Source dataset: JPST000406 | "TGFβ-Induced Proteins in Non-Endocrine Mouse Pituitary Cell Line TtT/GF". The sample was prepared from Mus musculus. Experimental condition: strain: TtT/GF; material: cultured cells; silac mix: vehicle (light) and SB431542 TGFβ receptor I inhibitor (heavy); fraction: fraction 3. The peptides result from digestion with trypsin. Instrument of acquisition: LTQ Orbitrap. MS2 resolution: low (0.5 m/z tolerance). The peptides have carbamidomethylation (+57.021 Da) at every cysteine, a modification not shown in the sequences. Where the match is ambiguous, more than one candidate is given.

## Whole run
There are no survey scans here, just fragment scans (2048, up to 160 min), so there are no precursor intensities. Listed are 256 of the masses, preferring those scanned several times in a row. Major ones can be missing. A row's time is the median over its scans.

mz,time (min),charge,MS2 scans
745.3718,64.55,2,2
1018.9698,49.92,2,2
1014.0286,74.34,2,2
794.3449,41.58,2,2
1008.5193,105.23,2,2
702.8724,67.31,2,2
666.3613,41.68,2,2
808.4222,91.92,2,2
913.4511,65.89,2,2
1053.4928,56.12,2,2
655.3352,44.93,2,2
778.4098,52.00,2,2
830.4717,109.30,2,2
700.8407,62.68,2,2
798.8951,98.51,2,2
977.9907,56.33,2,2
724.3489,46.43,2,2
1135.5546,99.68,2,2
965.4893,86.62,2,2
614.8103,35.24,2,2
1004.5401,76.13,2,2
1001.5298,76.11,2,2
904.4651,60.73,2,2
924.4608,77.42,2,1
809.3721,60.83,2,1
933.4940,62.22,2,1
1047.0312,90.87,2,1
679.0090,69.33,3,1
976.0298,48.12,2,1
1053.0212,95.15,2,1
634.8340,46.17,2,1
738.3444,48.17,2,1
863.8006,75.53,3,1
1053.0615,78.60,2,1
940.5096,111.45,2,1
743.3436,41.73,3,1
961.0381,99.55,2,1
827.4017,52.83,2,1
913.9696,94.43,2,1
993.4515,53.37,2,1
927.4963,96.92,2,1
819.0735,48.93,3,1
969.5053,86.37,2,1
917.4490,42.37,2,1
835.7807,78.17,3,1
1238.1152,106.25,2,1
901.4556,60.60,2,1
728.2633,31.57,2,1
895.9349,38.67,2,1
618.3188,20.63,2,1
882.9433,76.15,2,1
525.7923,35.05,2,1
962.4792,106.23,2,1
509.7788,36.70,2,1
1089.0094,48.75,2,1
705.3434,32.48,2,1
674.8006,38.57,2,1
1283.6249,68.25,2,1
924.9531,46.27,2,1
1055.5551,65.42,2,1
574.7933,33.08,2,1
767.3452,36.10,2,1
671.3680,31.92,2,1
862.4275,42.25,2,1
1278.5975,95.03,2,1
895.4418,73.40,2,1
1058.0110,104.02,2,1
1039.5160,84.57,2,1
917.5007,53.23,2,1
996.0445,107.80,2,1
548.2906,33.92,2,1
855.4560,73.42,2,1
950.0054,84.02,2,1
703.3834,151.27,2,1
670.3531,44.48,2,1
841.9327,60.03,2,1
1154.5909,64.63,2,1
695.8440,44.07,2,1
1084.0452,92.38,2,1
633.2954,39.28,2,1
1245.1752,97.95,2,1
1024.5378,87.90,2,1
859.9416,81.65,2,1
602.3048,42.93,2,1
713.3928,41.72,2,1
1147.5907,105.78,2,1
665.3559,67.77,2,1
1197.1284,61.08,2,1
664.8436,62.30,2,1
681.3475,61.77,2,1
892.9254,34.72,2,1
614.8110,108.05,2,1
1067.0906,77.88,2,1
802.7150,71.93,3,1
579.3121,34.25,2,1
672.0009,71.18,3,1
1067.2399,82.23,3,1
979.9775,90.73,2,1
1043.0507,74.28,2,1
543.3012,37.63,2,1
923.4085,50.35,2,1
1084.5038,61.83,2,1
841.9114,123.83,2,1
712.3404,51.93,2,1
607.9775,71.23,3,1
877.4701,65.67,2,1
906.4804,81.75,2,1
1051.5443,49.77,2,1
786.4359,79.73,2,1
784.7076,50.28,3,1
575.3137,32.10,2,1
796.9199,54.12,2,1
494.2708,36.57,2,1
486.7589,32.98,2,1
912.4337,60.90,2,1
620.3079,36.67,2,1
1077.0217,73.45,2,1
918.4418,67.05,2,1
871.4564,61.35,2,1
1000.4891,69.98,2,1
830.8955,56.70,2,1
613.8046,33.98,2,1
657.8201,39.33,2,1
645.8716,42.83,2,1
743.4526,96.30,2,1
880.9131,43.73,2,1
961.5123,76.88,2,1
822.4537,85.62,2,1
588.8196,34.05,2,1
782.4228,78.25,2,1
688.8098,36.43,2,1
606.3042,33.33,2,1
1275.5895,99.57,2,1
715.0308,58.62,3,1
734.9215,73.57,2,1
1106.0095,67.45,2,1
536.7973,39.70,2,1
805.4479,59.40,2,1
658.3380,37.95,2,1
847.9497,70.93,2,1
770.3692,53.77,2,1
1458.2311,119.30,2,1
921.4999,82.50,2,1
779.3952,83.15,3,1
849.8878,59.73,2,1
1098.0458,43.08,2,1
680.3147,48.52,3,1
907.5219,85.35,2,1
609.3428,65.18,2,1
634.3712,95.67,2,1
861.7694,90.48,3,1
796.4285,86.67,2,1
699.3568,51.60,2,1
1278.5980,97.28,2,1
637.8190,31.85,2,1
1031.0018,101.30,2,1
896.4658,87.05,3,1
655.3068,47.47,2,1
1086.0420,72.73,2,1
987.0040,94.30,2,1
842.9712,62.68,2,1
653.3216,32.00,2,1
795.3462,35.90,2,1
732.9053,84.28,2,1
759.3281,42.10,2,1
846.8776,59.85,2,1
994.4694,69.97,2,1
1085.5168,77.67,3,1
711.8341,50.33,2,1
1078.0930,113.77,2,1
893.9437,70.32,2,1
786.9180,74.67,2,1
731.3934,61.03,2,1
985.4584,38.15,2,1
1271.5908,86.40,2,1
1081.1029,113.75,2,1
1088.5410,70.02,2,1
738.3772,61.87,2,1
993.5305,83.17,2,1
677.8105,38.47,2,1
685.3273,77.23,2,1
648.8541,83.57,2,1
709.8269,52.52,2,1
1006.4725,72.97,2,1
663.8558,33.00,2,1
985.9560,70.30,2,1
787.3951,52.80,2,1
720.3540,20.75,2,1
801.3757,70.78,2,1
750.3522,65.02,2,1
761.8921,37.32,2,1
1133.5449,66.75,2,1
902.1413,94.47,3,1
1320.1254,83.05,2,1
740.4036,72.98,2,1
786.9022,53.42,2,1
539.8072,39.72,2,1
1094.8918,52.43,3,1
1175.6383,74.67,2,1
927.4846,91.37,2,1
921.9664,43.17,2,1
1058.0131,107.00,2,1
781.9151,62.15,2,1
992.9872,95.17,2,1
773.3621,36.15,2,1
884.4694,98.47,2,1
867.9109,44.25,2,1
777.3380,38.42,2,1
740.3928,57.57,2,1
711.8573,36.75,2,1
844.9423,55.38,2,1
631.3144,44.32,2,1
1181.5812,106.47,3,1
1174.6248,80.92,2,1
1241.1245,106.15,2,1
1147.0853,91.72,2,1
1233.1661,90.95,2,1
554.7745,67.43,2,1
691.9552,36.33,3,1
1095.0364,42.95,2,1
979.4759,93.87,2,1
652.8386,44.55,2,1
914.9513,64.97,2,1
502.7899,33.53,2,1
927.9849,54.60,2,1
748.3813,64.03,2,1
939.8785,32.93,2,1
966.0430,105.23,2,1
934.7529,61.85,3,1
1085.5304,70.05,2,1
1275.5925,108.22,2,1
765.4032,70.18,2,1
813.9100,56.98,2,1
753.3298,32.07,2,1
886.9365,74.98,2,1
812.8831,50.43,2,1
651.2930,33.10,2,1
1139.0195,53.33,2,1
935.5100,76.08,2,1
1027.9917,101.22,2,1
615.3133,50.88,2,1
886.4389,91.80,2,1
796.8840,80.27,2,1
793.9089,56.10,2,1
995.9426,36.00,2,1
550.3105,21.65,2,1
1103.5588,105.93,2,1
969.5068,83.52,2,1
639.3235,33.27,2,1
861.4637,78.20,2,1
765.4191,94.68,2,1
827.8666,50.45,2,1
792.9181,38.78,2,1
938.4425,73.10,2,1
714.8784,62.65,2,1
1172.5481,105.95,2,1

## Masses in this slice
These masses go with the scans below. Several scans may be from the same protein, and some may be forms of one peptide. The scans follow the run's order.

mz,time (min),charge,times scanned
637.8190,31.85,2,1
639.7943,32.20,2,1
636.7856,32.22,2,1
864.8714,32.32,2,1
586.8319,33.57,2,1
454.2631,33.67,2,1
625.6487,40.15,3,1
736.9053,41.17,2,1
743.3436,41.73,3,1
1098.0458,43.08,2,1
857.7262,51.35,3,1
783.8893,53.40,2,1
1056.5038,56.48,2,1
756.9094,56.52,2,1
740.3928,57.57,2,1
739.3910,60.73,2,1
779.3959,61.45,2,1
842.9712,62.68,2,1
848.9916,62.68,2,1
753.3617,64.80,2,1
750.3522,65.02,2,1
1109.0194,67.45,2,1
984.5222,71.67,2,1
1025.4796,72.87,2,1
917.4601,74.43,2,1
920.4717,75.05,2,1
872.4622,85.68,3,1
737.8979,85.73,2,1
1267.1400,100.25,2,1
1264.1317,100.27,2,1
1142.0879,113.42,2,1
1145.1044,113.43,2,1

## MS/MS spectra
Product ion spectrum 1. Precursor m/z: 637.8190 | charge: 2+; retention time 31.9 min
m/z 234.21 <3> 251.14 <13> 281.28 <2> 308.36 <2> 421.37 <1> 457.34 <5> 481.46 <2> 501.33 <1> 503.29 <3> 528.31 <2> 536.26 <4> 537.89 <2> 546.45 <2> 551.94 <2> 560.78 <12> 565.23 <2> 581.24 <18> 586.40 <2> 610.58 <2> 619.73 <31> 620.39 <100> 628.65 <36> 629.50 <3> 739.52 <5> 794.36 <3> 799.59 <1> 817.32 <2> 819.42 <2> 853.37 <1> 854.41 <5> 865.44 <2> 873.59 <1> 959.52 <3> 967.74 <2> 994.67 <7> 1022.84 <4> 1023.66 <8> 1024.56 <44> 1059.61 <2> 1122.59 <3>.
Best candidate: LHGLDEEAEQK[Label:13C(6)] (prob. 0.99)
Ion assignments: 234.21 b2-NH3+; 251.14 b2+; 281.28 y2+; 308.36 b3+; 421.37 b4+; 536.26 b5+; 581.24 y10++; 610.58 y5+; 628.65 precursor-H2O++; 739.52 y6+; 794.36 b7+; 854.41 y7+; 865.44 b8+; 967.74 y8+; 994.67 b9+; 1024.56 y9+; 1122.59 b10+

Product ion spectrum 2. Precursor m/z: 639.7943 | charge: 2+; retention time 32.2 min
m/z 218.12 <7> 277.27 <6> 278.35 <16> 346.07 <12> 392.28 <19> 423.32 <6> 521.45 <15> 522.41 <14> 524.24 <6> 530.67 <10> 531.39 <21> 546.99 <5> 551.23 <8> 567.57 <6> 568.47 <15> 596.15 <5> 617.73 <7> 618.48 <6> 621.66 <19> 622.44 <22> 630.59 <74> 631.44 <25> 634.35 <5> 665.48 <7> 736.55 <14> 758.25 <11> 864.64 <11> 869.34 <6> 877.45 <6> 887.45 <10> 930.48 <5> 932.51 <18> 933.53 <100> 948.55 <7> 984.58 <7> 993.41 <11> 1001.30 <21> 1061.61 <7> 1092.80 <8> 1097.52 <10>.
Best candidate: GCQPSDIENPR[Label:13C(6)] (prob. 0.99)
Ion assignments: 218.12 b2+; 278.35 y2+; 346.07 b3+; 392.28 y3+; 521.45 y4+; 531.39 y9++; 630.59 precursor-H2O++; 634.35 y5+; 758.25 b7+; 869.34 b8-H2O+; 887.45 b8+; 933.53 y8+; 984.58 b9-NH3+; 1001.30 b9+; 1061.61 y9+

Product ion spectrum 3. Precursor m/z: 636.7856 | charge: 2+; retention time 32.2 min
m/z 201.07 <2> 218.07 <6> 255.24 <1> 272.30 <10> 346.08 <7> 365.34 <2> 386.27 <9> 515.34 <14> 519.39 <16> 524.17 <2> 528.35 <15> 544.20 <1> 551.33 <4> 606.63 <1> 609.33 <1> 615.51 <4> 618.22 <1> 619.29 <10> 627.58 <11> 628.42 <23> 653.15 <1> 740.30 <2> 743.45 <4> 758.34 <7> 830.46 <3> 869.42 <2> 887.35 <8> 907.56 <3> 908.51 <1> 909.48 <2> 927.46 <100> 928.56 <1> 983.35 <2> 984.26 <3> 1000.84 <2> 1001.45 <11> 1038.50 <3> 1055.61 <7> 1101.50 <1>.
Relative to scan 2, the neutral mass is about 6.02 Da lighter. The peaks in common include that scan's b2+, b3+, b7+, b8+ and b9+. Shifted by that mass: scan 2's y2+ to 272.30, y3+ to 386.27, y4+ to 515.34, y5+ to 628.42, y8+ to 927.46.
Best candidate: GCQPSDIENPR (prob. 0.99)
Ion assignments: 218.07 b2+; 255.24 y2-NH3+; 272.30 y2+; 346.08 b3+; 386.27 y3+; 515.34 y4+; 519.39 y9-H2O++; 528.35 y9++; 627.58 precursor-H2O++; 628.42 y5+; 740.30 b7-H2O+; 743.45 y6+; 758.34 b7+; 830.46 y7+; 869.42 b8-H2O+; 887.35 b8+; 909.48 y8-H2O+; 927.46 y8+; 928.56 y8+ 13C; 983.35 b9-H2O+; 1001.45 b9+; 1038.50 y9-NH3+; 1055.61 y9+

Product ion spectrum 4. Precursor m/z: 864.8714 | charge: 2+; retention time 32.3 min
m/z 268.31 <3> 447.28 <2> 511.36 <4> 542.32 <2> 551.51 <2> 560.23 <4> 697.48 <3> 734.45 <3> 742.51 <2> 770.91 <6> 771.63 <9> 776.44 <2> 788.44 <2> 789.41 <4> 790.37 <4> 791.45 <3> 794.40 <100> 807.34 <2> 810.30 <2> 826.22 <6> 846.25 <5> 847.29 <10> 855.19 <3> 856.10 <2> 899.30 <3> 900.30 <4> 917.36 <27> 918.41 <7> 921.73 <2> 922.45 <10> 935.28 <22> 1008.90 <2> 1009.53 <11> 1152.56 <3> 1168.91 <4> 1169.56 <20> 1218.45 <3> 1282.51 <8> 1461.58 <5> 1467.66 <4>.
Best candidate: TCGQICSGAPGEQDSR[Label:13C(6)] (prob. 0.99)
Ion assignments: 268.31 y2+; 447.28 b4+; 511.36 y4+; 542.32 b5-H2O+; 560.23 b5+; 734.45 y14++; 776.44 y7-H2O+; 789.41 b7-H2O+; 794.40 y7+; 807.34 b7+; 846.25 b8-H2O+; 847.29 b8-NH3+; 917.36 b9-H2O+; 922.45 y9+; 935.28 b9+; 1009.53 y10+; 1152.56 y11-NH3+; 1169.56 y11+; 1218.45 b12+; 1282.51 y12+; 1461.58 b14+; 1467.66 y14+

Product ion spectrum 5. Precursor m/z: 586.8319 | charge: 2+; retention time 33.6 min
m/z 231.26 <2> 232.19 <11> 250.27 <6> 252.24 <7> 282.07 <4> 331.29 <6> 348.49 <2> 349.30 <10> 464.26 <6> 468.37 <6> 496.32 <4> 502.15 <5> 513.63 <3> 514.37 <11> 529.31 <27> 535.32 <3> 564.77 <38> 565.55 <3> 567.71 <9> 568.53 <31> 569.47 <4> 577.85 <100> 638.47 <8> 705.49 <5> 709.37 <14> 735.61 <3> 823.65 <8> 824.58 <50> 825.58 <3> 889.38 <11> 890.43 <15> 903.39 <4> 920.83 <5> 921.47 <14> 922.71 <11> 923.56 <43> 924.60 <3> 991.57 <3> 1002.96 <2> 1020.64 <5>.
Best candidate: DK[Label:13C(6)]VDAAVSEVK[Label:13C(6)] (prob. 0.99)
Ion assignments: 232.19 b2-H2O+; 250.27 b2+; 252.24 y2+; 331.29 b3-H2O+; 349.30 b3+; 464.26 b4+; 468.37 y4+; 529.31 y10++; 535.32 b5+; 577.85 precursor-H2O++; 638.47 y6+; 705.49 b7+; 709.37 y7+; 824.58 y8+; 825.58 y8+ 13C; 921.47 b9+; 923.56 y9+; 924.60 y9+ 13C; 1020.64 b10+

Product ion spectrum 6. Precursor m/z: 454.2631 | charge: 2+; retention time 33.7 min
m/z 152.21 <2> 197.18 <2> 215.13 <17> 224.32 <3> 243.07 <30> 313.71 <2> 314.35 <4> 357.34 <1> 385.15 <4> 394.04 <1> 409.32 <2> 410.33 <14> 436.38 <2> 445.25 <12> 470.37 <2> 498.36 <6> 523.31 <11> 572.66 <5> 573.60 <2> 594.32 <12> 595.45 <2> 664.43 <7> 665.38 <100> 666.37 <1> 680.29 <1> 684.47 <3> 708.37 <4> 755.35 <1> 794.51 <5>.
Best candidate: LEAALGEAK[Label:13C(6)] (prob. 0.99)
Ion assignments: 215.13 a2+; 224.32 y2+; 243.07 b2+; 314.35 b3+; 385.15 b4+; 410.33 y4+; 445.25 precursor-H2O++; 498.36 b5+; 523.31 y5+; 594.32 y6+; 595.45 y6+ 13C; 665.38 y7+; 684.47 b7+; 755.35 b8+; 794.51 y8+

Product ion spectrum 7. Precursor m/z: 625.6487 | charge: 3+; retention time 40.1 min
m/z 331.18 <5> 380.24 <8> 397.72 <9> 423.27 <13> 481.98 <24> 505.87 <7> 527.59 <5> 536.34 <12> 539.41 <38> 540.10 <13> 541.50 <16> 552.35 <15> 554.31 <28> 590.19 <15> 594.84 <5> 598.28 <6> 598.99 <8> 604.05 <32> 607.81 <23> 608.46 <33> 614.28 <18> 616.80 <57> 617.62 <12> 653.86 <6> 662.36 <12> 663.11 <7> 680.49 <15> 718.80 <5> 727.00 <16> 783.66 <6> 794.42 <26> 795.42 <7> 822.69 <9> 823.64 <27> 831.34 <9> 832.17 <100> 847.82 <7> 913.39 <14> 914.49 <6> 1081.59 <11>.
Best candidate: IVYGHLDDPANQEIER[Label:13C(6)] (prob. 0.99)
Ion assignments: 397.72 y6++; 423.27 y3+; 481.98 y8++; 505.87 b9++; 539.41 y9++; 541.50 b10++; 552.35 y4+; 598.28 b11++; 662.36 b12++ or y5-H2O+; 680.49 y5+; 727.00 b13++; 783.66 b14++; 794.42 y6+; 795.42 y6+ 13C; 832.17 y14++; 847.82 b15++; 913.39 b8+; 914.49 b8+ 13C; 1081.59 b10+

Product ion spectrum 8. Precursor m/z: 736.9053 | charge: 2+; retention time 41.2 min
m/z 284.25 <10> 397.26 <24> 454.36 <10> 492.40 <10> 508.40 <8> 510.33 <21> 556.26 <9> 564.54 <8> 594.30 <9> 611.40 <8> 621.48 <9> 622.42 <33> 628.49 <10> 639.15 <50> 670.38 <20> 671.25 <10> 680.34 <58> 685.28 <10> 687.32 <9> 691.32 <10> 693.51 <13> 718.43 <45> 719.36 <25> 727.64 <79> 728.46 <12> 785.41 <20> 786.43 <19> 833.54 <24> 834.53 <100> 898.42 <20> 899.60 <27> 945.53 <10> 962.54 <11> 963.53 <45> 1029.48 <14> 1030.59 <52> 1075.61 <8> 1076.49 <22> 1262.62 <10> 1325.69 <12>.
Best candidate: LPGELEPVQAAQSK[Label:13C(6)] (prob. 0.90)
Ion assignments: 397.26 b4+; 492.40 b5-H2O+ or y5-H2O+; 510.33 y5+ or b5+; 594.30 y11-H2O++; 611.40 a6+; 621.48 b6-H2O+ or y6-NH3+; 680.34 y13++; 718.43 b7-H2O+; 719.36 b7-H2O+ 13C; 727.64 precursor-H2O++; 834.53 y8+; 945.53 b9-H2O+ or y9-H2O+; 963.53 y9+; 1076.49 y10+; 1262.62 y12+

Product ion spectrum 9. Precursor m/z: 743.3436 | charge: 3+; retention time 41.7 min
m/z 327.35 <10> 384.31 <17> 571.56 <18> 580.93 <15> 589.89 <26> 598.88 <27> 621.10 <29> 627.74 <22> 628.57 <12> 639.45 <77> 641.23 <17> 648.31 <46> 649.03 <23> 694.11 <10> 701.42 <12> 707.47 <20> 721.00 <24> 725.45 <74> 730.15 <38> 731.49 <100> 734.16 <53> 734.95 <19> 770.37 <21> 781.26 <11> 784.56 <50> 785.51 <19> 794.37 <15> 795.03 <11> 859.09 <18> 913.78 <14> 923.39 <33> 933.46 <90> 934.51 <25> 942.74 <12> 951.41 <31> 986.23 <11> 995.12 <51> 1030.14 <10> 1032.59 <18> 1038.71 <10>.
Best candidate: VAHSDDGVQWTVYEEQGSSK[Label:13C(6)] (prob. 0.99)
Ion assignments: 327.35 y3+; 384.31 y4+; 589.89 b11-H2O++; 598.88 b11++; 639.45 b12-H2O++; 641.23 y6+; 648.31 b12++; 721.00 b13-H2O++; 730.15 b13++; 770.37 y7+; 781.26 b8+; 794.37 b14++; 859.09 b15++; 923.39 b16++; 933.46 y8+; 934.51 y8+ 13C; 951.41 b17++; 995.12 b18++; 1032.59 y9+; 1038.71 b19++

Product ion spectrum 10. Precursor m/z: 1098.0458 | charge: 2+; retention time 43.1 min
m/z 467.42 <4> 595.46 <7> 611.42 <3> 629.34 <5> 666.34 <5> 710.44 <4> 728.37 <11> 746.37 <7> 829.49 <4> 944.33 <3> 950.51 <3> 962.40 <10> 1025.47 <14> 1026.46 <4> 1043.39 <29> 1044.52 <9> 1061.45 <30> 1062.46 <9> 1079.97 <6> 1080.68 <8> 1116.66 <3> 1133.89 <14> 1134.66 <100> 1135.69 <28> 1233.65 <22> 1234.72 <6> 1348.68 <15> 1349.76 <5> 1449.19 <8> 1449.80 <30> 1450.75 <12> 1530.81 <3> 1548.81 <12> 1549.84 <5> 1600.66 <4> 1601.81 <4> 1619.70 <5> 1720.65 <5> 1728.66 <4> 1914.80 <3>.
Best candidate: SGASTATAVTDVPSGNLAGAGEAGK[Label:13C(6)] (prob. 0.99)
Ion assignments: 467.42 y5+; 595.46 y7+; 629.34 b8-H2O+; 666.34 y8+; 728.37 b9-H2O+; 746.37 b9+; 829.49 b10-H2O+; 944.33 b11-H2O+; 950.51 y11+; 962.40 b11+; 1043.39 b12-H2O+; 1044.52 b12-H2O+ 13C; 1061.45 b12+; 1062.46 b12+ 13C; 1116.66 y13-H2O+; 1134.66 y13+; 1135.69 y13+ 13C; 1233.65 y14+; 1234.72 y14+ 13C; 1348.68 y15+; 1349.76 y15+ 13C; 1449.80 y16+; 1450.75 y16+ 13C; 1530.81 y17-H2O+; 1548.81 y17+; 1549.84 y17+ 13C; 1600.66 b18+; 1619.70 y18+; 1728.66 b20+; 1914.80 b22+

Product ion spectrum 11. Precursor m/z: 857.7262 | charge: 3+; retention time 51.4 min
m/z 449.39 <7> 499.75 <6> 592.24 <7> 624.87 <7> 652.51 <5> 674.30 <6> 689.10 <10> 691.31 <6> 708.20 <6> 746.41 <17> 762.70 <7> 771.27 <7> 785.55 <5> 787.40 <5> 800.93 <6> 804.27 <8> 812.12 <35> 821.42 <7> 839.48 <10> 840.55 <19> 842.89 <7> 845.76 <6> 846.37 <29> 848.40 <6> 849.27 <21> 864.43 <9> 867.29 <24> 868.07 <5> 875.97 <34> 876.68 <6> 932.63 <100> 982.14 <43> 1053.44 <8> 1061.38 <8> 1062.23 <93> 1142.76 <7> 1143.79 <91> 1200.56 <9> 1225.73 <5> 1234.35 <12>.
Best candidate: NGNYCVLQMDQSYK[Label:13C(6)]PDENEVR[Label:13C(6)] (prob. 0.99)
Ion assignments: 449.39 b4+; 592.24 b5-NH3+; 624.87 y10++; 652.51 y5+; 689.10 y11++; 691.31 b6-NH3+; 708.20 b6+; 746.41 y12++; 787.40 b13++; 800.93 y19+++; 812.12 y13++; 821.42 b7+; 846.37 y7-H2O+; 864.43 y7+; 867.29 y14-H2O++ or y14-NH3++; 875.97 y14++; 932.63 y15++; 982.14 y16++; 1062.23 y17++; 1143.79 y18++; 1200.56 y19++

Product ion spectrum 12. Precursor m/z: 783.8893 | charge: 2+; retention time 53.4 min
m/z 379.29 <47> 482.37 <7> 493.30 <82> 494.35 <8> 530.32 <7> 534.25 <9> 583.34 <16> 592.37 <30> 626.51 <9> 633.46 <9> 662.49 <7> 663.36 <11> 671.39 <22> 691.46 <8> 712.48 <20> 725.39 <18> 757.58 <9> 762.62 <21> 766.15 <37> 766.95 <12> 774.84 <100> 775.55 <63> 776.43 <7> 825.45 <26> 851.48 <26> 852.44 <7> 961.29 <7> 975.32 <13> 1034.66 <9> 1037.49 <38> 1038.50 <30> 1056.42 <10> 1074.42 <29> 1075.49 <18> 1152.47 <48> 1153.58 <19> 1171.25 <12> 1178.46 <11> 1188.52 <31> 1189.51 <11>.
Best candidate: IGMIDGECVVNPTR[Label:13C(6)] (prob. 0.99)
Ion assignments: 379.29 y3+; 493.30 y4+; 494.35 y4+ 13C; 530.32 b5+; 592.37 y5+; 633.46 y11++; 691.46 y6+; 774.84 precursor-H2O++; 851.48 y7+; 852.44 y7+ 13C; 975.32 b9+; 1037.49 y9+; 1038.50 y9+ 13C; 1056.42 b10-H2O+; 1074.42 b10+; 1075.49 b10+ 13C; 1152.47 y10+; 1153.58 y10+ 13C; 1188.52 b11+; 1189.51 b11+ 13C

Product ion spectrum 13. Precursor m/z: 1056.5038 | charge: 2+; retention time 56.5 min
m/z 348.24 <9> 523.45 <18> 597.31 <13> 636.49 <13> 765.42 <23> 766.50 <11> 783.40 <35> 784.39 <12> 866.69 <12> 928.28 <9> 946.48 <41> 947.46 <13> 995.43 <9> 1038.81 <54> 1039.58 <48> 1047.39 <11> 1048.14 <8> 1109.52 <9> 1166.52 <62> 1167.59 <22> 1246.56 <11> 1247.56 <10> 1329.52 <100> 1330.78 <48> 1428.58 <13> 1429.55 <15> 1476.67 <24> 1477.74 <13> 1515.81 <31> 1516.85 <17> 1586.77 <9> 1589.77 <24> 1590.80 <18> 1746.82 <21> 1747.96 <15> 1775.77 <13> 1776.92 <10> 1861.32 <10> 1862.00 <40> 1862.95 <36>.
Best candidate: HIDCASVYGNETEIGEALK[Label:13C(6)] (prob. 0.99)
Ion assignments: 348.24 b3-H2O+; 523.45 y5+; 597.31 b5+; 636.49 y6+; 765.42 b7-H2O+ or y7+; 783.40 b7+; 784.39 b7+ 13C; 866.69 y8+; 946.48 b8+; 947.46 b8+ 13C; 1047.39 precursor-H2O++; 1109.52 y10+; 1166.52 y11+; 1167.59 y11+ 13C; 1246.56 b11+; 1247.56 b11+ 13C; 1329.52 y12+ or b12-H2O+; 1476.67 b13+; 1477.74 b13+ 13C; 1515.81 y14+; 1516.85 y14+ 13C; 1586.77 y15+; 1589.77 b14+; 1590.80 b14+ 13C; 1746.82 y16+; 1747.96 y16+ 13C; 1775.77 b16+; 1776.92 b16+ 13C; 1862.00 y17+; 1862.95 y17+ 13C

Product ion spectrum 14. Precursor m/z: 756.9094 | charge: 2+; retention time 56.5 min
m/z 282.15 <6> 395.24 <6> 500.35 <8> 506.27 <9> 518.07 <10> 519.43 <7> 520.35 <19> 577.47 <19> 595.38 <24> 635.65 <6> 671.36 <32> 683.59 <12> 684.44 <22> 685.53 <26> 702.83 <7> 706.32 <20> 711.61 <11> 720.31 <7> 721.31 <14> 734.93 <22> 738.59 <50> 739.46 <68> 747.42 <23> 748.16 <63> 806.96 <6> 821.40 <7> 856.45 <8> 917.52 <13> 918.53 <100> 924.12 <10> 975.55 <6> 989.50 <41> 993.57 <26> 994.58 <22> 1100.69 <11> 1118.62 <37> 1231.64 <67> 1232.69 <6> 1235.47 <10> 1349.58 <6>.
Best candidate: FK[Label:13C(6)]LEAPDADELPR[Label:13C(6)] (prob. 0.99)
Ion assignments: 282.15 b2+; 395.24 b3+; 506.27 b4-H2O+; 520.35 y4+; 577.47 b5-H2O+; 595.38 b5+; 683.59 y12++; 706.32 y6+; 748.16 precursor-H2O++; 821.40 y7+; 918.53 y8+; 975.55 b9-H2O+; 989.50 y9+; 993.57 b9+; 1118.62 y10+; 1231.64 y11+; 1232.69 y11+ 13C

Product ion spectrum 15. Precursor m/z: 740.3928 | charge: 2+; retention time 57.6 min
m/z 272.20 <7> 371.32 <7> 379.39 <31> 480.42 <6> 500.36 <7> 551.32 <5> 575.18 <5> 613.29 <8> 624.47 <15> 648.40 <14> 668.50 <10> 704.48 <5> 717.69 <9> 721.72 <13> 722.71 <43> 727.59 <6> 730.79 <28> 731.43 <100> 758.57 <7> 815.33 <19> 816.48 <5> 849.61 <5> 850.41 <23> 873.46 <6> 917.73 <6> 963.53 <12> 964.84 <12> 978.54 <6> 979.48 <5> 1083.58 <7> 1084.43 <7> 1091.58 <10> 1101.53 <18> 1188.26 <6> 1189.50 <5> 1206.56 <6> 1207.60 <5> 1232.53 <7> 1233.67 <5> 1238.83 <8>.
Best candidate: QLFQLDSPATPEK[Label:13C(6)] (prob. 0.99)
Ion assignments: 371.32 b3-H2O+; 379.39 y3+; 480.42 y4+; 500.36 b4-NH3+; 551.32 y5+; 613.29 b5-NH3+; 648.40 y6+; 731.43 precursor-H2O++; 815.33 b7-NH3+; 816.48 b7-NH3+ 13C; 850.41 y8+; 963.53 y9+; 1083.58 b10-H2O+; 1084.43 b10-NH3+; 1091.58 y10+; 1101.53 b10+; 1238.83 y11+

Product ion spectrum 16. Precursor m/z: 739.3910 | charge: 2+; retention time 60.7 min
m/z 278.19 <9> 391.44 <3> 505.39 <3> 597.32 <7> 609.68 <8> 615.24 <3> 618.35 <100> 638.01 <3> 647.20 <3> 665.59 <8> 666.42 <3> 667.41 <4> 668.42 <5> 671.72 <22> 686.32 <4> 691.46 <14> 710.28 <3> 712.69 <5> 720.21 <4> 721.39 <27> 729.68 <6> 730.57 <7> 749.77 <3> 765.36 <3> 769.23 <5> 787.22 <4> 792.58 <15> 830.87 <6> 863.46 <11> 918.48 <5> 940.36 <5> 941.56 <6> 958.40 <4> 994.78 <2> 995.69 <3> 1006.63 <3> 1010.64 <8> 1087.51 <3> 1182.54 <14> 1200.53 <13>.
Best candidate: ELPQFATGENLPR[Label:13C(6)] (prob. 0.99)
Ion assignments: 278.19 y2+; 391.44 y3+; 505.39 y4+; 597.32 b5-H2O+; 615.24 b5+; 618.35 y11++; 668.42 b6-H2O+; 686.32 b6+; 691.46 y6+; 730.57 precursor-H2O++; 787.22 b7+; 792.58 y7+; 863.46 y8+; 1010.64 y9+; 1087.51 b10+; 1182.54 b11-H2O+; 1200.53 b11+

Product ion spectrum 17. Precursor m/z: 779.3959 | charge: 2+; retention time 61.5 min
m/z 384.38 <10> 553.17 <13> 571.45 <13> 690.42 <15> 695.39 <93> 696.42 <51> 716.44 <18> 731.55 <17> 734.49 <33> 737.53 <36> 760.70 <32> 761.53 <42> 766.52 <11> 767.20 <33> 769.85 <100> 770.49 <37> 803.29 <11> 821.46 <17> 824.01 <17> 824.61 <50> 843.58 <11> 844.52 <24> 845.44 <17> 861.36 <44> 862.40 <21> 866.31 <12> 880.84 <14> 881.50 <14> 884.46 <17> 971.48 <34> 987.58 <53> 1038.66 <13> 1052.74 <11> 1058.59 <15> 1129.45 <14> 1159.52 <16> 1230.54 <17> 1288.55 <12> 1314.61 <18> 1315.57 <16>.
Best candidate: GLEVTAYSPLGSSDR[Label:13C(6)] (prob. 0.90)
Ion assignments: 571.45 b6+; 716.44 b7-H2O+; 734.49 b7+; 737.53 y7+; 770.49 precursor-H2O++; 821.46 b8+; 824.61 y8+; 987.58 y9+; 1058.59 y10+; 1159.52 y11+

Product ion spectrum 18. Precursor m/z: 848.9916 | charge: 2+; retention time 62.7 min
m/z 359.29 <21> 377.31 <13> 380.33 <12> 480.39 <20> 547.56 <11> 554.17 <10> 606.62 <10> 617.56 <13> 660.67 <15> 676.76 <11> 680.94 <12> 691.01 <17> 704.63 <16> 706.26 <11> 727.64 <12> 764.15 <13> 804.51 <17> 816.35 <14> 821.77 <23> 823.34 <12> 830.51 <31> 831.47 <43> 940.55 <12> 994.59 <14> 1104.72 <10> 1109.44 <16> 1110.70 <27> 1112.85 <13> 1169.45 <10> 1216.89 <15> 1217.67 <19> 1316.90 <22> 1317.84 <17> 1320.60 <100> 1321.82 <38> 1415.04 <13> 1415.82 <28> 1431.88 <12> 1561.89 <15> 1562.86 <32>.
Best candidate: K[Label:13C(6)]LEPISSDDLLVVEK[Label:13C(6)] (prob. 0.99)
Ion assignments: 359.29 b3-H2O+; 377.31 b3+; 480.39 y4+; 804.51 y7-NH3+; 821.77 y7+; 1104.72 b10+; 1110.70 y10+; 1217.67 b11+; 1316.90 b12+; 1317.84 b12+ 13C; 1320.60 y12+; 1415.82 b13+; 1431.88 y13-H2O+; 1562.86 y14+

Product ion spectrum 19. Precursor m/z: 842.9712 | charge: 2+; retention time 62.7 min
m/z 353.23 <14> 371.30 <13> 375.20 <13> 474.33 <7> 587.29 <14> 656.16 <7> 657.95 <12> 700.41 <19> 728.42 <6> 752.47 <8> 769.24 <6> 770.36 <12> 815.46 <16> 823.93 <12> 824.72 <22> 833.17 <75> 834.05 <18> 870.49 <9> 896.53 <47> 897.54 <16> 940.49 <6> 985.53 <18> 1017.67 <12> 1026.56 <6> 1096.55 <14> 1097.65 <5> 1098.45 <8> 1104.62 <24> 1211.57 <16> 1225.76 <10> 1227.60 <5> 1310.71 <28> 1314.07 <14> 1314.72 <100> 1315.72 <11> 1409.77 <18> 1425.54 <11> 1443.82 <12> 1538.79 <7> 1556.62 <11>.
Best candidate: KLEPISSDDLLVVEK (prob. 0.99)
Ion assignments: 353.23 b3-H2O+; 371.30 b3+; 375.20 y3+; 474.33 y4+; 587.29 y5+; 656.16 b12++; 657.95 y12++; 700.41 y6+; 815.46 y7+; 870.49 b8+; 985.53 b9+; 1017.67 y9+; 1098.45 b10+; 1104.62 y10+; 1211.57 b11+; 1310.71 b12+; 1314.72 y12+; 1315.72 y12+ 13C; 1409.77 b13+; 1443.82 y13+; 1556.62 y14+

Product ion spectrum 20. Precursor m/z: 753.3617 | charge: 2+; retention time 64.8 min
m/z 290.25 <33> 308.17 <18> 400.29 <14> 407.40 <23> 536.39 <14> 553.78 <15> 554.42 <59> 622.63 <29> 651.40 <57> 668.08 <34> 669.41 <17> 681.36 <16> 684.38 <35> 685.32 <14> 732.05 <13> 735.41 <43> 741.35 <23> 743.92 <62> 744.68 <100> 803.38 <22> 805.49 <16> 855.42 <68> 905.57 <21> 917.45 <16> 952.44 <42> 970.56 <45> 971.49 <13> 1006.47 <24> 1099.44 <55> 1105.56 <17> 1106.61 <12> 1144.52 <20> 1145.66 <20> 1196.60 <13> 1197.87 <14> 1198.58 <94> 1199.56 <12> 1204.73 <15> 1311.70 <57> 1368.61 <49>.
Best candidate: HGIVEDWDLMER[Label:13C(6)] (prob. 0.99)
Ion assignments: 290.25 b3-H2O+; 308.17 b3+; 407.40 b4+; 536.39 b5+; 554.42 y4+; 651.40 b6+; 669.41 y5+; 744.68 precursor-H2O++; 855.42 y6+; 952.44 b8+; 970.56 y7+; 971.49 y7+ 13C; 1099.44 y8+; 1196.60 b10+; 1198.58 y9+; 1199.56 y9+ 13C; 1311.70 y10+; 1368.61 y11+

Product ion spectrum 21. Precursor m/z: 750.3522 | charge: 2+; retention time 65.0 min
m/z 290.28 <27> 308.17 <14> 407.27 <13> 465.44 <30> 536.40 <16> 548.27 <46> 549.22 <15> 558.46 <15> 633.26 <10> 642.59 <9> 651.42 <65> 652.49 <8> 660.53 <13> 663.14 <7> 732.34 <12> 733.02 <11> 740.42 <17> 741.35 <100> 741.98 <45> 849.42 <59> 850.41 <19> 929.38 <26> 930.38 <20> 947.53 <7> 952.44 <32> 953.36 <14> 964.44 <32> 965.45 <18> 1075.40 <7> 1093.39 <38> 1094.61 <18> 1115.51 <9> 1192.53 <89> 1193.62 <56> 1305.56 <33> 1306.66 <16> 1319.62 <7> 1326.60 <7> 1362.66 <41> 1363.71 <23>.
Relative to scan 20, this peptide measures about 6.02 Da lighter. Recurring here: scan 20's b3+, b4+, b5+, b6+ and b8+. Moved by the same mass: that scan's y4+ to 548.27, y6+ to 849.42, y7+ to 964.44, y8+ to 1093.39, y9+ to 1192.53.
Best candidate: HGIVEDWDLMER (prob. 0.99)
Ion assignments: 290.28 b3-H2O+; 308.17 b3+; 407.27 b4+; 536.40 b5+; 548.27 y4+; 549.22 y4+ 13C; 633.26 b6-H2O+; 651.42 b6+; 652.49 b6+ 13C; 741.35 precursor-H2O++; 849.42 y6+; 850.41 y6+ 13C; 947.53 y7-NH3+; 952.44 b8+; 953.36 b8+ 13C; 964.44 y7+; 965.45 y7+ 13C; 1075.40 y8-H2O+; 1093.39 y8+; 1192.53 y9+; 1193.62 y9+ 13C; 1305.56 y10+; 1306.66 y10+ 13C; 1362.66 y11+; 1363.71 y11+ 13C

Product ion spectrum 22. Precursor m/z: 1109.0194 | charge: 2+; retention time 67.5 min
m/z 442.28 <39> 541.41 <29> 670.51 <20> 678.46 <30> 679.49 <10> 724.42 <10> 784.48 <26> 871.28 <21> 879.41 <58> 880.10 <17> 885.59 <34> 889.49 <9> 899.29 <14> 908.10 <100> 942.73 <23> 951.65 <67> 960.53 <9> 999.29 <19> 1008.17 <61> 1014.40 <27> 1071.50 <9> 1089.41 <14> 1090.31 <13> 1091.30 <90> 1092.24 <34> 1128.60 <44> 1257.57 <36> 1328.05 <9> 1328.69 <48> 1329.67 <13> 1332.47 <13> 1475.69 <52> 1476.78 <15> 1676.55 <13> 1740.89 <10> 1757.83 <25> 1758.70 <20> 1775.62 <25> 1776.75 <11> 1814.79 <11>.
Best candidate: AMLSGPGQFAENETNEVNFR[Label:13C(6)] (prob. 0.99)
Ion assignments: 442.28 y3+; 541.41 y4+; 670.51 y5+; 724.42 b8-H2O+; 784.48 y6+; 879.41 y15++; 885.59 y7+; 889.49 b9+; 908.10 y16++; 942.73 y17-H2O++; 951.65 y17++; 960.53 b10+; 1008.17 y18++; 1014.40 y8+; 1071.50 b11-H2O+; 1089.41 b11+; 1128.60 y9+; 1257.57 y10+; 1328.69 y11+; 1329.67 y11+ 13C; 1475.69 y12+; 1476.78 y12+ 13C; 1740.89 y15-NH3+; 1757.83 y15+; 1758.70 y15+ 13C; 1814.79 y16+

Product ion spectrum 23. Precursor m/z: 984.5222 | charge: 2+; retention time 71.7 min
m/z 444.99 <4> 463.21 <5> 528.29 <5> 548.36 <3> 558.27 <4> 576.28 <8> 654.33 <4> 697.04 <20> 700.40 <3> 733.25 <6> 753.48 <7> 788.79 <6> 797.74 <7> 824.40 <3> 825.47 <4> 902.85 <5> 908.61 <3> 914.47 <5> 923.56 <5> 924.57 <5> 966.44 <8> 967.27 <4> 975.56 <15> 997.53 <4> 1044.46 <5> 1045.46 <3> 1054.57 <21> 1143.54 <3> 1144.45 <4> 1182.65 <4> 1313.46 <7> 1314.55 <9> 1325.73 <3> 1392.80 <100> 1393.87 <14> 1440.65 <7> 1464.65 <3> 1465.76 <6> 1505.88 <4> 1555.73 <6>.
Best candidate: EGYIIPLQGPSLTTTESR[Label:13C(6)] (prob. 0.90)
Ion assignments: 463.21 b4+; 548.36 a5+; 558.27 b5-H2O+; 576.28 b5+; 697.04 y13++; 700.40 y6+; 753.48 y14++; 914.47 b8+; 975.56 precursor-H2O++; 997.53 y9+; 1054.57 y10+; 1182.65 y11+; 1392.80 y13+; 1393.87 y13+ 13C; 1505.88 y14+

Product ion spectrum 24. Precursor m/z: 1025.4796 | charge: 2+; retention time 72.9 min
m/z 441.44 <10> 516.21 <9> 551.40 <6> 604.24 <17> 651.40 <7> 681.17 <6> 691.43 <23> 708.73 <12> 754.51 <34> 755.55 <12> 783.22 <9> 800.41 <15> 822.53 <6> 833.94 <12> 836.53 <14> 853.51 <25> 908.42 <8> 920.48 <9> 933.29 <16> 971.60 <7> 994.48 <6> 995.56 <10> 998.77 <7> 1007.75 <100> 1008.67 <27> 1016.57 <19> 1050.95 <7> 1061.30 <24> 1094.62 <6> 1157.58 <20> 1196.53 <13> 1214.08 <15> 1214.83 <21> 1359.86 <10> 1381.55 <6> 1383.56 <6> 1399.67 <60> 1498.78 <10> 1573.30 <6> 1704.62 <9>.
Best candidate: SFESTVGQGSDTYSYIFR[Label:13C(6)] (prob. 0.99)
Ion assignments: 441.44 y3+; 604.24 y4+; 651.40 b6+; 691.43 y5+; 800.41 y14++; 836.53 b8+ or y6-H2O+; 908.42 y16++; 1016.57 precursor-H2O++; 1157.58 y9+; 1196.53 b12+; 1214.83 y10+; 1359.86 b13+; 1381.55 y12-H2O+; 1399.67 y12+; 1498.78 y13+; 1704.62 b16-H2O+

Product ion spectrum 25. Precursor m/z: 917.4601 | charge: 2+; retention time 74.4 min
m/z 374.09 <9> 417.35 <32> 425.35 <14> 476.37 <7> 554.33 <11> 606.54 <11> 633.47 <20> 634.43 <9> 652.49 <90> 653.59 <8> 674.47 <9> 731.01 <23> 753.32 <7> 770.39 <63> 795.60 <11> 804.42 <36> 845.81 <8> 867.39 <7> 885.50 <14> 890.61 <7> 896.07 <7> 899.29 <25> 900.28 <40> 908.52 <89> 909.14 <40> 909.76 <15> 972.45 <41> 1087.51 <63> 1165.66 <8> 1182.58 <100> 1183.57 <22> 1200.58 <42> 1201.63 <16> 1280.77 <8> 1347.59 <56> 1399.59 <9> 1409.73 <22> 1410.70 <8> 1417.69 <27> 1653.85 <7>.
Best candidate: ILFIFIDSDHTDNQR (prob. 0.99)
Ion assignments: 374.09 b3+; 417.35 y3+; 606.54 a5+; 633.47 y5+; 634.43 b5+; 674.47 y11++; 731.01 y12++; 753.32 y6-NH3+; 770.39 y6+; 795.60 y13-H2O++; 804.42 y13++; 867.39 y7-H2O+; 885.50 y7+; 908.52 precursor-H2O++; 972.45 y8+; 1087.51 y9+; 1200.58 y10+; 1347.59 y11+; 1399.59 b12-H2O+; 1417.69 b12+

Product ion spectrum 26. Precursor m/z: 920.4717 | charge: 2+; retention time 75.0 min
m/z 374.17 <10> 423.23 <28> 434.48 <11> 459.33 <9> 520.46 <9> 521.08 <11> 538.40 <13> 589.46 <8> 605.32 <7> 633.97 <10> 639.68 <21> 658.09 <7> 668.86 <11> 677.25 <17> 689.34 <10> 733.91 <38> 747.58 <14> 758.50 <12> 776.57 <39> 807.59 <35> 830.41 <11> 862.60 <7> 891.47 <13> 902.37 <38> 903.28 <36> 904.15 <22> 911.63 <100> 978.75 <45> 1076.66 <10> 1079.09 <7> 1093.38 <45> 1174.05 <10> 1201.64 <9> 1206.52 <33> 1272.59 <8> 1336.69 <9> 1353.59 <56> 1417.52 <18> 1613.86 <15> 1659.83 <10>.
Compared with scan 25, the neutral mass is about 6.02 Da heavier. Recurring here: that scan's b3+ and b12+. Moved by the same mass: that scan's y3+ to 423.23, y6+ to 776.57, y7+ to 891.47, y8+ to 978.75, y9+ to 1093.38.
Best candidate: ILFIFIDSDHTDNQR[Label:13C(6)] (prob. 0.99)
Ion assignments: 374.17 b3+; 423.23 y3+; 459.33 a4+; 520.46 y4-H2O+; 538.40 y4+; 677.25 y11++; 733.91 y12++; 747.58 b6+; 758.50 y6-H2O+; 776.57 y6+; 807.59 y13++; 830.41 b14++; 862.60 b7+; 891.47 y7+; 911.63 precursor-H2O++; 978.75 y8+; 1093.38 y9+; 1201.64 b10+; 1206.52 y10+; 1336.69 y11-NH3+; 1353.59 y11+; 1417.52 b12+; 1613.86 y13+; 1659.83 b14+

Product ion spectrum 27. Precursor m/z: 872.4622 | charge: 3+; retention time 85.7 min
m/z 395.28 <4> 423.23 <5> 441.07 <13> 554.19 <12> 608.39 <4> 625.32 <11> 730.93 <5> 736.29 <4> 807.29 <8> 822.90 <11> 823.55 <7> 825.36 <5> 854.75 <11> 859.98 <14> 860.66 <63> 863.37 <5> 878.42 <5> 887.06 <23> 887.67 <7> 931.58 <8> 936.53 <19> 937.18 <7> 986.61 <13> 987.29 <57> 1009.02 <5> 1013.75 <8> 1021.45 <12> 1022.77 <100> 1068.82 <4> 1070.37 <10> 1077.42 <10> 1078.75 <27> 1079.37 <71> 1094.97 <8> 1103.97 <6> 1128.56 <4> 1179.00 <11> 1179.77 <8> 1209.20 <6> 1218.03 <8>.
Best candidate: EETVLATVQALQTASHLSQQADLR[Label:13C(6)] (prob. 0.99)
Ion assignments: 441.07 b4-H2O+; 554.19 b5-H2O+; 608.39 y5+; 625.32 b6-H2O+; 730.93 y13++; 736.29 y6+; 822.90 y15++; 825.36 b8-H2O+; 887.06 y16++; 931.58 b18-H2O++; 936.53 y8+; 987.29 y18++; 1013.75 y19-H2O++; 1022.77 y19++; 1068.82 b20++; 1070.37 y20-H2O++; 1079.37 y20++; 1103.97 b21++; 1128.56 y21++; 1179.00 y22++; 1209.20 b23-H2O++; 1218.03 b23++

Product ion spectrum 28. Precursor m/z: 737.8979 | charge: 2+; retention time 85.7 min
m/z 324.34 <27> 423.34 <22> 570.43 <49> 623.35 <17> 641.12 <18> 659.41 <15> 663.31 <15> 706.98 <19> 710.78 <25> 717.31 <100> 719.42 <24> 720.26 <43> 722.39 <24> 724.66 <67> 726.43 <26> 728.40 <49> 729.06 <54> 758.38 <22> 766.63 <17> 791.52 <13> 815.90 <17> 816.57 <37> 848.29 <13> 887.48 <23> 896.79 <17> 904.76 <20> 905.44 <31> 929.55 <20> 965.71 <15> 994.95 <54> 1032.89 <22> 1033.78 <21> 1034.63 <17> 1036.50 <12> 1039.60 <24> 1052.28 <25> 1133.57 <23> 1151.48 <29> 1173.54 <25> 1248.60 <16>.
Best candidate: TTVDELVFFVNGK[Label:13C(6)] (prob. 0.99)
Ion assignments: 324.34 y3+; 423.34 y4+; 570.43 y5+; 659.41 b6+; 717.31 y6+; 729.06 precursor-H2O++; 758.38 b7+; 816.57 y7+; 887.48 b8-H2O+; 905.44 b8+; 929.55 y8+; 1133.57 b10-H2O+; 1151.48 b10+; 1173.54 y10+; 1248.60 b11-NH3+

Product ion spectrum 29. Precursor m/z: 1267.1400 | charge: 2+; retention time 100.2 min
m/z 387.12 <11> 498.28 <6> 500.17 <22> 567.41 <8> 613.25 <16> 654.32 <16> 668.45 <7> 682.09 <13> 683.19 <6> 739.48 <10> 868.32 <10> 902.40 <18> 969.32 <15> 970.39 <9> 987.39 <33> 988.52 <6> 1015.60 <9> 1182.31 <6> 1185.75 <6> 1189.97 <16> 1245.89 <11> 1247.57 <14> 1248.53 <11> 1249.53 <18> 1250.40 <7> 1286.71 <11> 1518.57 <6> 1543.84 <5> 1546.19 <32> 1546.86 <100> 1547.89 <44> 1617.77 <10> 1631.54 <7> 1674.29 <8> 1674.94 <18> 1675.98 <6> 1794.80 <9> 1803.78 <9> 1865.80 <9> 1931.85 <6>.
Best candidate: AVDGMQQEGAPYTGILYAGIMLTK[Label:13C(6)] (prob. 0.99)
Ion assignments: 498.28 y4+; 668.45 y6+; 739.48 y7+; 902.40 y8+; 969.32 b10-H2O+; 987.39 b10+; 988.52 b10+ 13C; 1015.60 y9+; 1182.31 y22++; 1185.75 y11+; 1247.57 b12+; 1248.53 b12+ 13C; 1286.71 y12+; 1518.57 b15+; 1546.86 y14+; 1547.89 y14+ 13C; 1617.77 y15+; 1631.54 b16+; 1674.94 y16+; 1675.98 y16+ 13C; 1794.80 b17+; 1803.78 y17+; 1865.80 b18+; 1931.85 y18+

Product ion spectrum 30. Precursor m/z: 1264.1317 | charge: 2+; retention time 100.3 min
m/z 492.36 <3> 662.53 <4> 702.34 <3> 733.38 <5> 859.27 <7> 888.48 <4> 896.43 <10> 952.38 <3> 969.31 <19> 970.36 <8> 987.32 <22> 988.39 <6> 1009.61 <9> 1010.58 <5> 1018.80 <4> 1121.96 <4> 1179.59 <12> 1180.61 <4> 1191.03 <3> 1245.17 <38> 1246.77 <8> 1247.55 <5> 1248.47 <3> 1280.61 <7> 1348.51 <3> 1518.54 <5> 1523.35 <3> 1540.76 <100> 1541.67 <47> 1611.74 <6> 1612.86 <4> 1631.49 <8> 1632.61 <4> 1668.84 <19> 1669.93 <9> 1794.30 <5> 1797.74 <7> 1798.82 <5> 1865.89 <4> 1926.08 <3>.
Relative to scan 29, this peptide measures about 6.02 Da lighter. The peaks in common include scan 29's b10+, b15+ and b18+. Shifted by that mass: that scan's y4+ to 492.36, y7+ to 733.38, y8+ to 896.43, y9+ to 1009.61, y11+ to 1179.59.
Best candidate: AVDGMQQEGAPYTGILYAGIMLTK (prob. 0.99)
Ion assignments: 492.36 y4+; 702.34 a7+; 733.38 y7+; 859.27 b8+; 896.43 y8+; 969.31 b10-H2O+; 987.32 b10+; 988.39 b10+ 13C; 1009.61 y9+; 1010.58 y9+ 13C; 1121.96 y21++; 1179.59 y11+; 1180.61 y11+ 13C; 1280.61 y12+; 1348.51 b13+; 1518.54 b15+; 1540.76 y14+; 1541.67 y14+ 13C; 1611.74 y15+; 1612.86 y15+ 13C; 1668.84 y16+; 1669.93 y16+ 13C; 1797.74 y17+; 1798.82 y17+ 13C; 1865.89 b18+

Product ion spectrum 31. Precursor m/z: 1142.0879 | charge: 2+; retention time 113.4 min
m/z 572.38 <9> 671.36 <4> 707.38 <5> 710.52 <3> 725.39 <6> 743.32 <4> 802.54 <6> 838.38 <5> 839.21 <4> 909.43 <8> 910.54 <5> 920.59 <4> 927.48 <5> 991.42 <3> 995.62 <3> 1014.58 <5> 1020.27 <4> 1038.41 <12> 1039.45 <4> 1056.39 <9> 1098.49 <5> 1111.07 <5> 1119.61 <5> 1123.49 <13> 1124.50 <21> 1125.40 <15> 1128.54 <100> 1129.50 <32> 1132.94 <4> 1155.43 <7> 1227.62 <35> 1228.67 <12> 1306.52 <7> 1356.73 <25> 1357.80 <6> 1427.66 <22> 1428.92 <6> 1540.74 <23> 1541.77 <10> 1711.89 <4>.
Best candidate: ETLAQTVLAEVPTQMVSYFR (prob. 0.90)
Ion assignments: 572.38 y4+; 671.36 y5+; 725.39 b7-H2O+; 743.32 b7+; 802.54 y6+; 838.38 b8-H2O+; 909.43 b9-H2O+; 927.48 b9+; 1014.58 y8-NH3+; 1038.41 b10-H2O+; 1056.39 b10+; 1128.54 y9+; 1129.50 y9+ 13C; 1155.43 b11+; 1227.62 y10+; 1228.67 y10+ 13C; 1356.73 y11+; 1357.80 y11+ 13C; 1427.66 y12+; 1540.74 y13+; 1541.77 y13+ 13C; 1711.89 b16+

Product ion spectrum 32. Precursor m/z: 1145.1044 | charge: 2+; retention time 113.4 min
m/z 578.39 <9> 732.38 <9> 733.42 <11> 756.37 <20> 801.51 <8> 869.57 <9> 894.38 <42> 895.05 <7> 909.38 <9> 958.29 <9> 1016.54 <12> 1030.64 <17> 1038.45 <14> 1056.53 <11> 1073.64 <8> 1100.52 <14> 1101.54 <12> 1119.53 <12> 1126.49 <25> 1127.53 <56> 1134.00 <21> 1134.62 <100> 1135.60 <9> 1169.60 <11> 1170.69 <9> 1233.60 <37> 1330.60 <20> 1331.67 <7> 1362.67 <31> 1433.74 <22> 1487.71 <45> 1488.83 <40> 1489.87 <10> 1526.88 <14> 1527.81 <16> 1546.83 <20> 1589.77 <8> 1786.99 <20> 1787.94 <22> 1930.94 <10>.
Compared with scan 31, this peptide measures about 6.03 Da heavier. Recurring here: scan 31's b10+. Moved by the same mass: scan 31's y4+ to 578.39, y9+ to 1134.62, y10+ to 1233.60, y11+ to 1362.67, y12+ to 1433.74.
Best candidate: ETLAQTVLAEVPTQMVSYFR[Label:13C(6)] (prob. 0.85)
Ion assignments: 578.39 y4+; 909.38 b9-H2O+; 1056.53 b10+; 1134.62 y9+; 1135.60 y9+ 13C; 1233.60 y10+; 1362.67 y11+; 1433.74 y12+; 1546.83 y13+

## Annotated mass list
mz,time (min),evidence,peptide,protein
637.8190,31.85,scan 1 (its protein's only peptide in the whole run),LHGLDEEAEQK[Label:13C(6)],Mcm4 (rests on one peptide)
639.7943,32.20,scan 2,GCQPSDIENPR[Label:13C(6)],Itgb1
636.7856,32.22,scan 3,GCQPSDIENPR,Itgb1
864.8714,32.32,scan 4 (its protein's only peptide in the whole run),TCGQICSGAPGEQDSR[Label:13C(6)],Emilin1 (rests on one peptide)
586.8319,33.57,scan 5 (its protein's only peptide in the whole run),DK[Label:13C(6)]VDAAVSEVK[Label:13C(6)],Ripk3 (rests on one peptide)
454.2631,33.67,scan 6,LEAALGEAK[Label:13C(6)],Lmna
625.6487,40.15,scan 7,IVYGHLDDPANQEIER[Label:13C(6)],Aco2
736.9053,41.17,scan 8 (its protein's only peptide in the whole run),LPGELEPVQAAQSK[Label:13C(6)],Eif3g (rests on one peptide)
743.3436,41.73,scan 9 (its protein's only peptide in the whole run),VAHSDDGVQWTVYEEQGSSK[Label:13C(6)],Mfge8 (rests on one peptide)
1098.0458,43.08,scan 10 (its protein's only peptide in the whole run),SGASTATAVTDVPSGNLAGAGEAGK[Label:13C(6)],Coro1b (rests on one peptide)
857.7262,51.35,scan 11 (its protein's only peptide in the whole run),NGNYCVLQMDQSYK[Label:13C(6)]PDENEVR[Label:13C(6)],Atic (rests on one peptide)
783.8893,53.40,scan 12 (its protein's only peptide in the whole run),IGMIDGECVVNPTR[Label:13C(6)],Pnpt1 (rests on one peptide)
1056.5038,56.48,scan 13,HIDCASVYGNETEIGEALK[Label:13C(6)],Akr1a1
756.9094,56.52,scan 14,FK[Label:13C(6)]LEAPDADELPR[Label:13C(6)],Aco2
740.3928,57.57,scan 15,QLFQLDSPATPEK[Label:13C(6)],Xdh
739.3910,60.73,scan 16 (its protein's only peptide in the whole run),ELPQFATGENLPR[Label:13C(6)],Api5 (rests on one peptide)
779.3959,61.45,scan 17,GLEVTAYSPLGSSDR[Label:13C(6)],Akr1a1
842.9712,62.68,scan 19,KLEPISSDDLLVVEK,Myof
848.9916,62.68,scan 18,K[Label:13C(6)]LEPISSDDLLVVEK[Label:13C(6)],Myof
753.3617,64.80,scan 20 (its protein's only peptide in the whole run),HGIVEDWDLMER[Label:13C(6)],Actr3 (or a close relative) (rests on one peptide)
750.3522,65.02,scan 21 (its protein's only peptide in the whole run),HGIVEDWDLMER,Actr3 (or a close relative) (rests on one peptide)
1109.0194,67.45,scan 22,AMLSGPGQFAENETNEVNFR[Label:13C(6)],Eloc
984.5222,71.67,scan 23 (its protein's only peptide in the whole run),EGYIIPLQGPSLTTTESR[Label:13C(6)],Gaa (rests on one peptide)
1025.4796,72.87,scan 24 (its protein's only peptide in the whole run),SFESTVGQGSDTYSYIFR[Label:13C(6)],M6pr (rests on one peptide)
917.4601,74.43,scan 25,ILFIFIDSDHTDNQR,P4hb
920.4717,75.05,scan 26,ILFIFIDSDHTDNQR[Label:13C(6)],P4hb
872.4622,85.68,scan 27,EETVLATVQALQTASHLSQQADLR[Label:13C(6)],Rpn2
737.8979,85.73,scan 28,TTVDELVFFVNGK[Label:13C(6)],Xdh
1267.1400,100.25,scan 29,AVDGMQQEGAPYTGILYAGIMLTK[Label:13C(6)],Gart
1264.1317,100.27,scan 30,AVDGMQQEGAPYTGILYAGIMLTK,Gart
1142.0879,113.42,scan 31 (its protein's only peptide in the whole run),ETLAQTVLAEVPTQMVSYFR,Cpne1 (rests on one peptide)
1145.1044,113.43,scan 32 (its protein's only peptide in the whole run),ETLAQTVLAEVPTQMVSYFR[Label:13C(6)],Cpne1 (rests on one peptide)

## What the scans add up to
- Scans 7 and 14: 2 peptides of Aconitate hydratase, mitochondrial (Aco2, Q99KI0). These scans cover residues 69-84 and 522-534 of its 780 residues.
- Scans 13 and 17: 2 peptides of Aldo-keto reductase family 1 member A1 (Akr1a1, Q9JII6). These scans cover residues 43-61 and 204-218 of its 325 residues.
- Scans 15 and 28: 2 peptides of Xanthine dehydrogenase/oxidase (Xdh, Q00519). These scans cover residues 4-16 and 1295-1307 of its 1335 residues.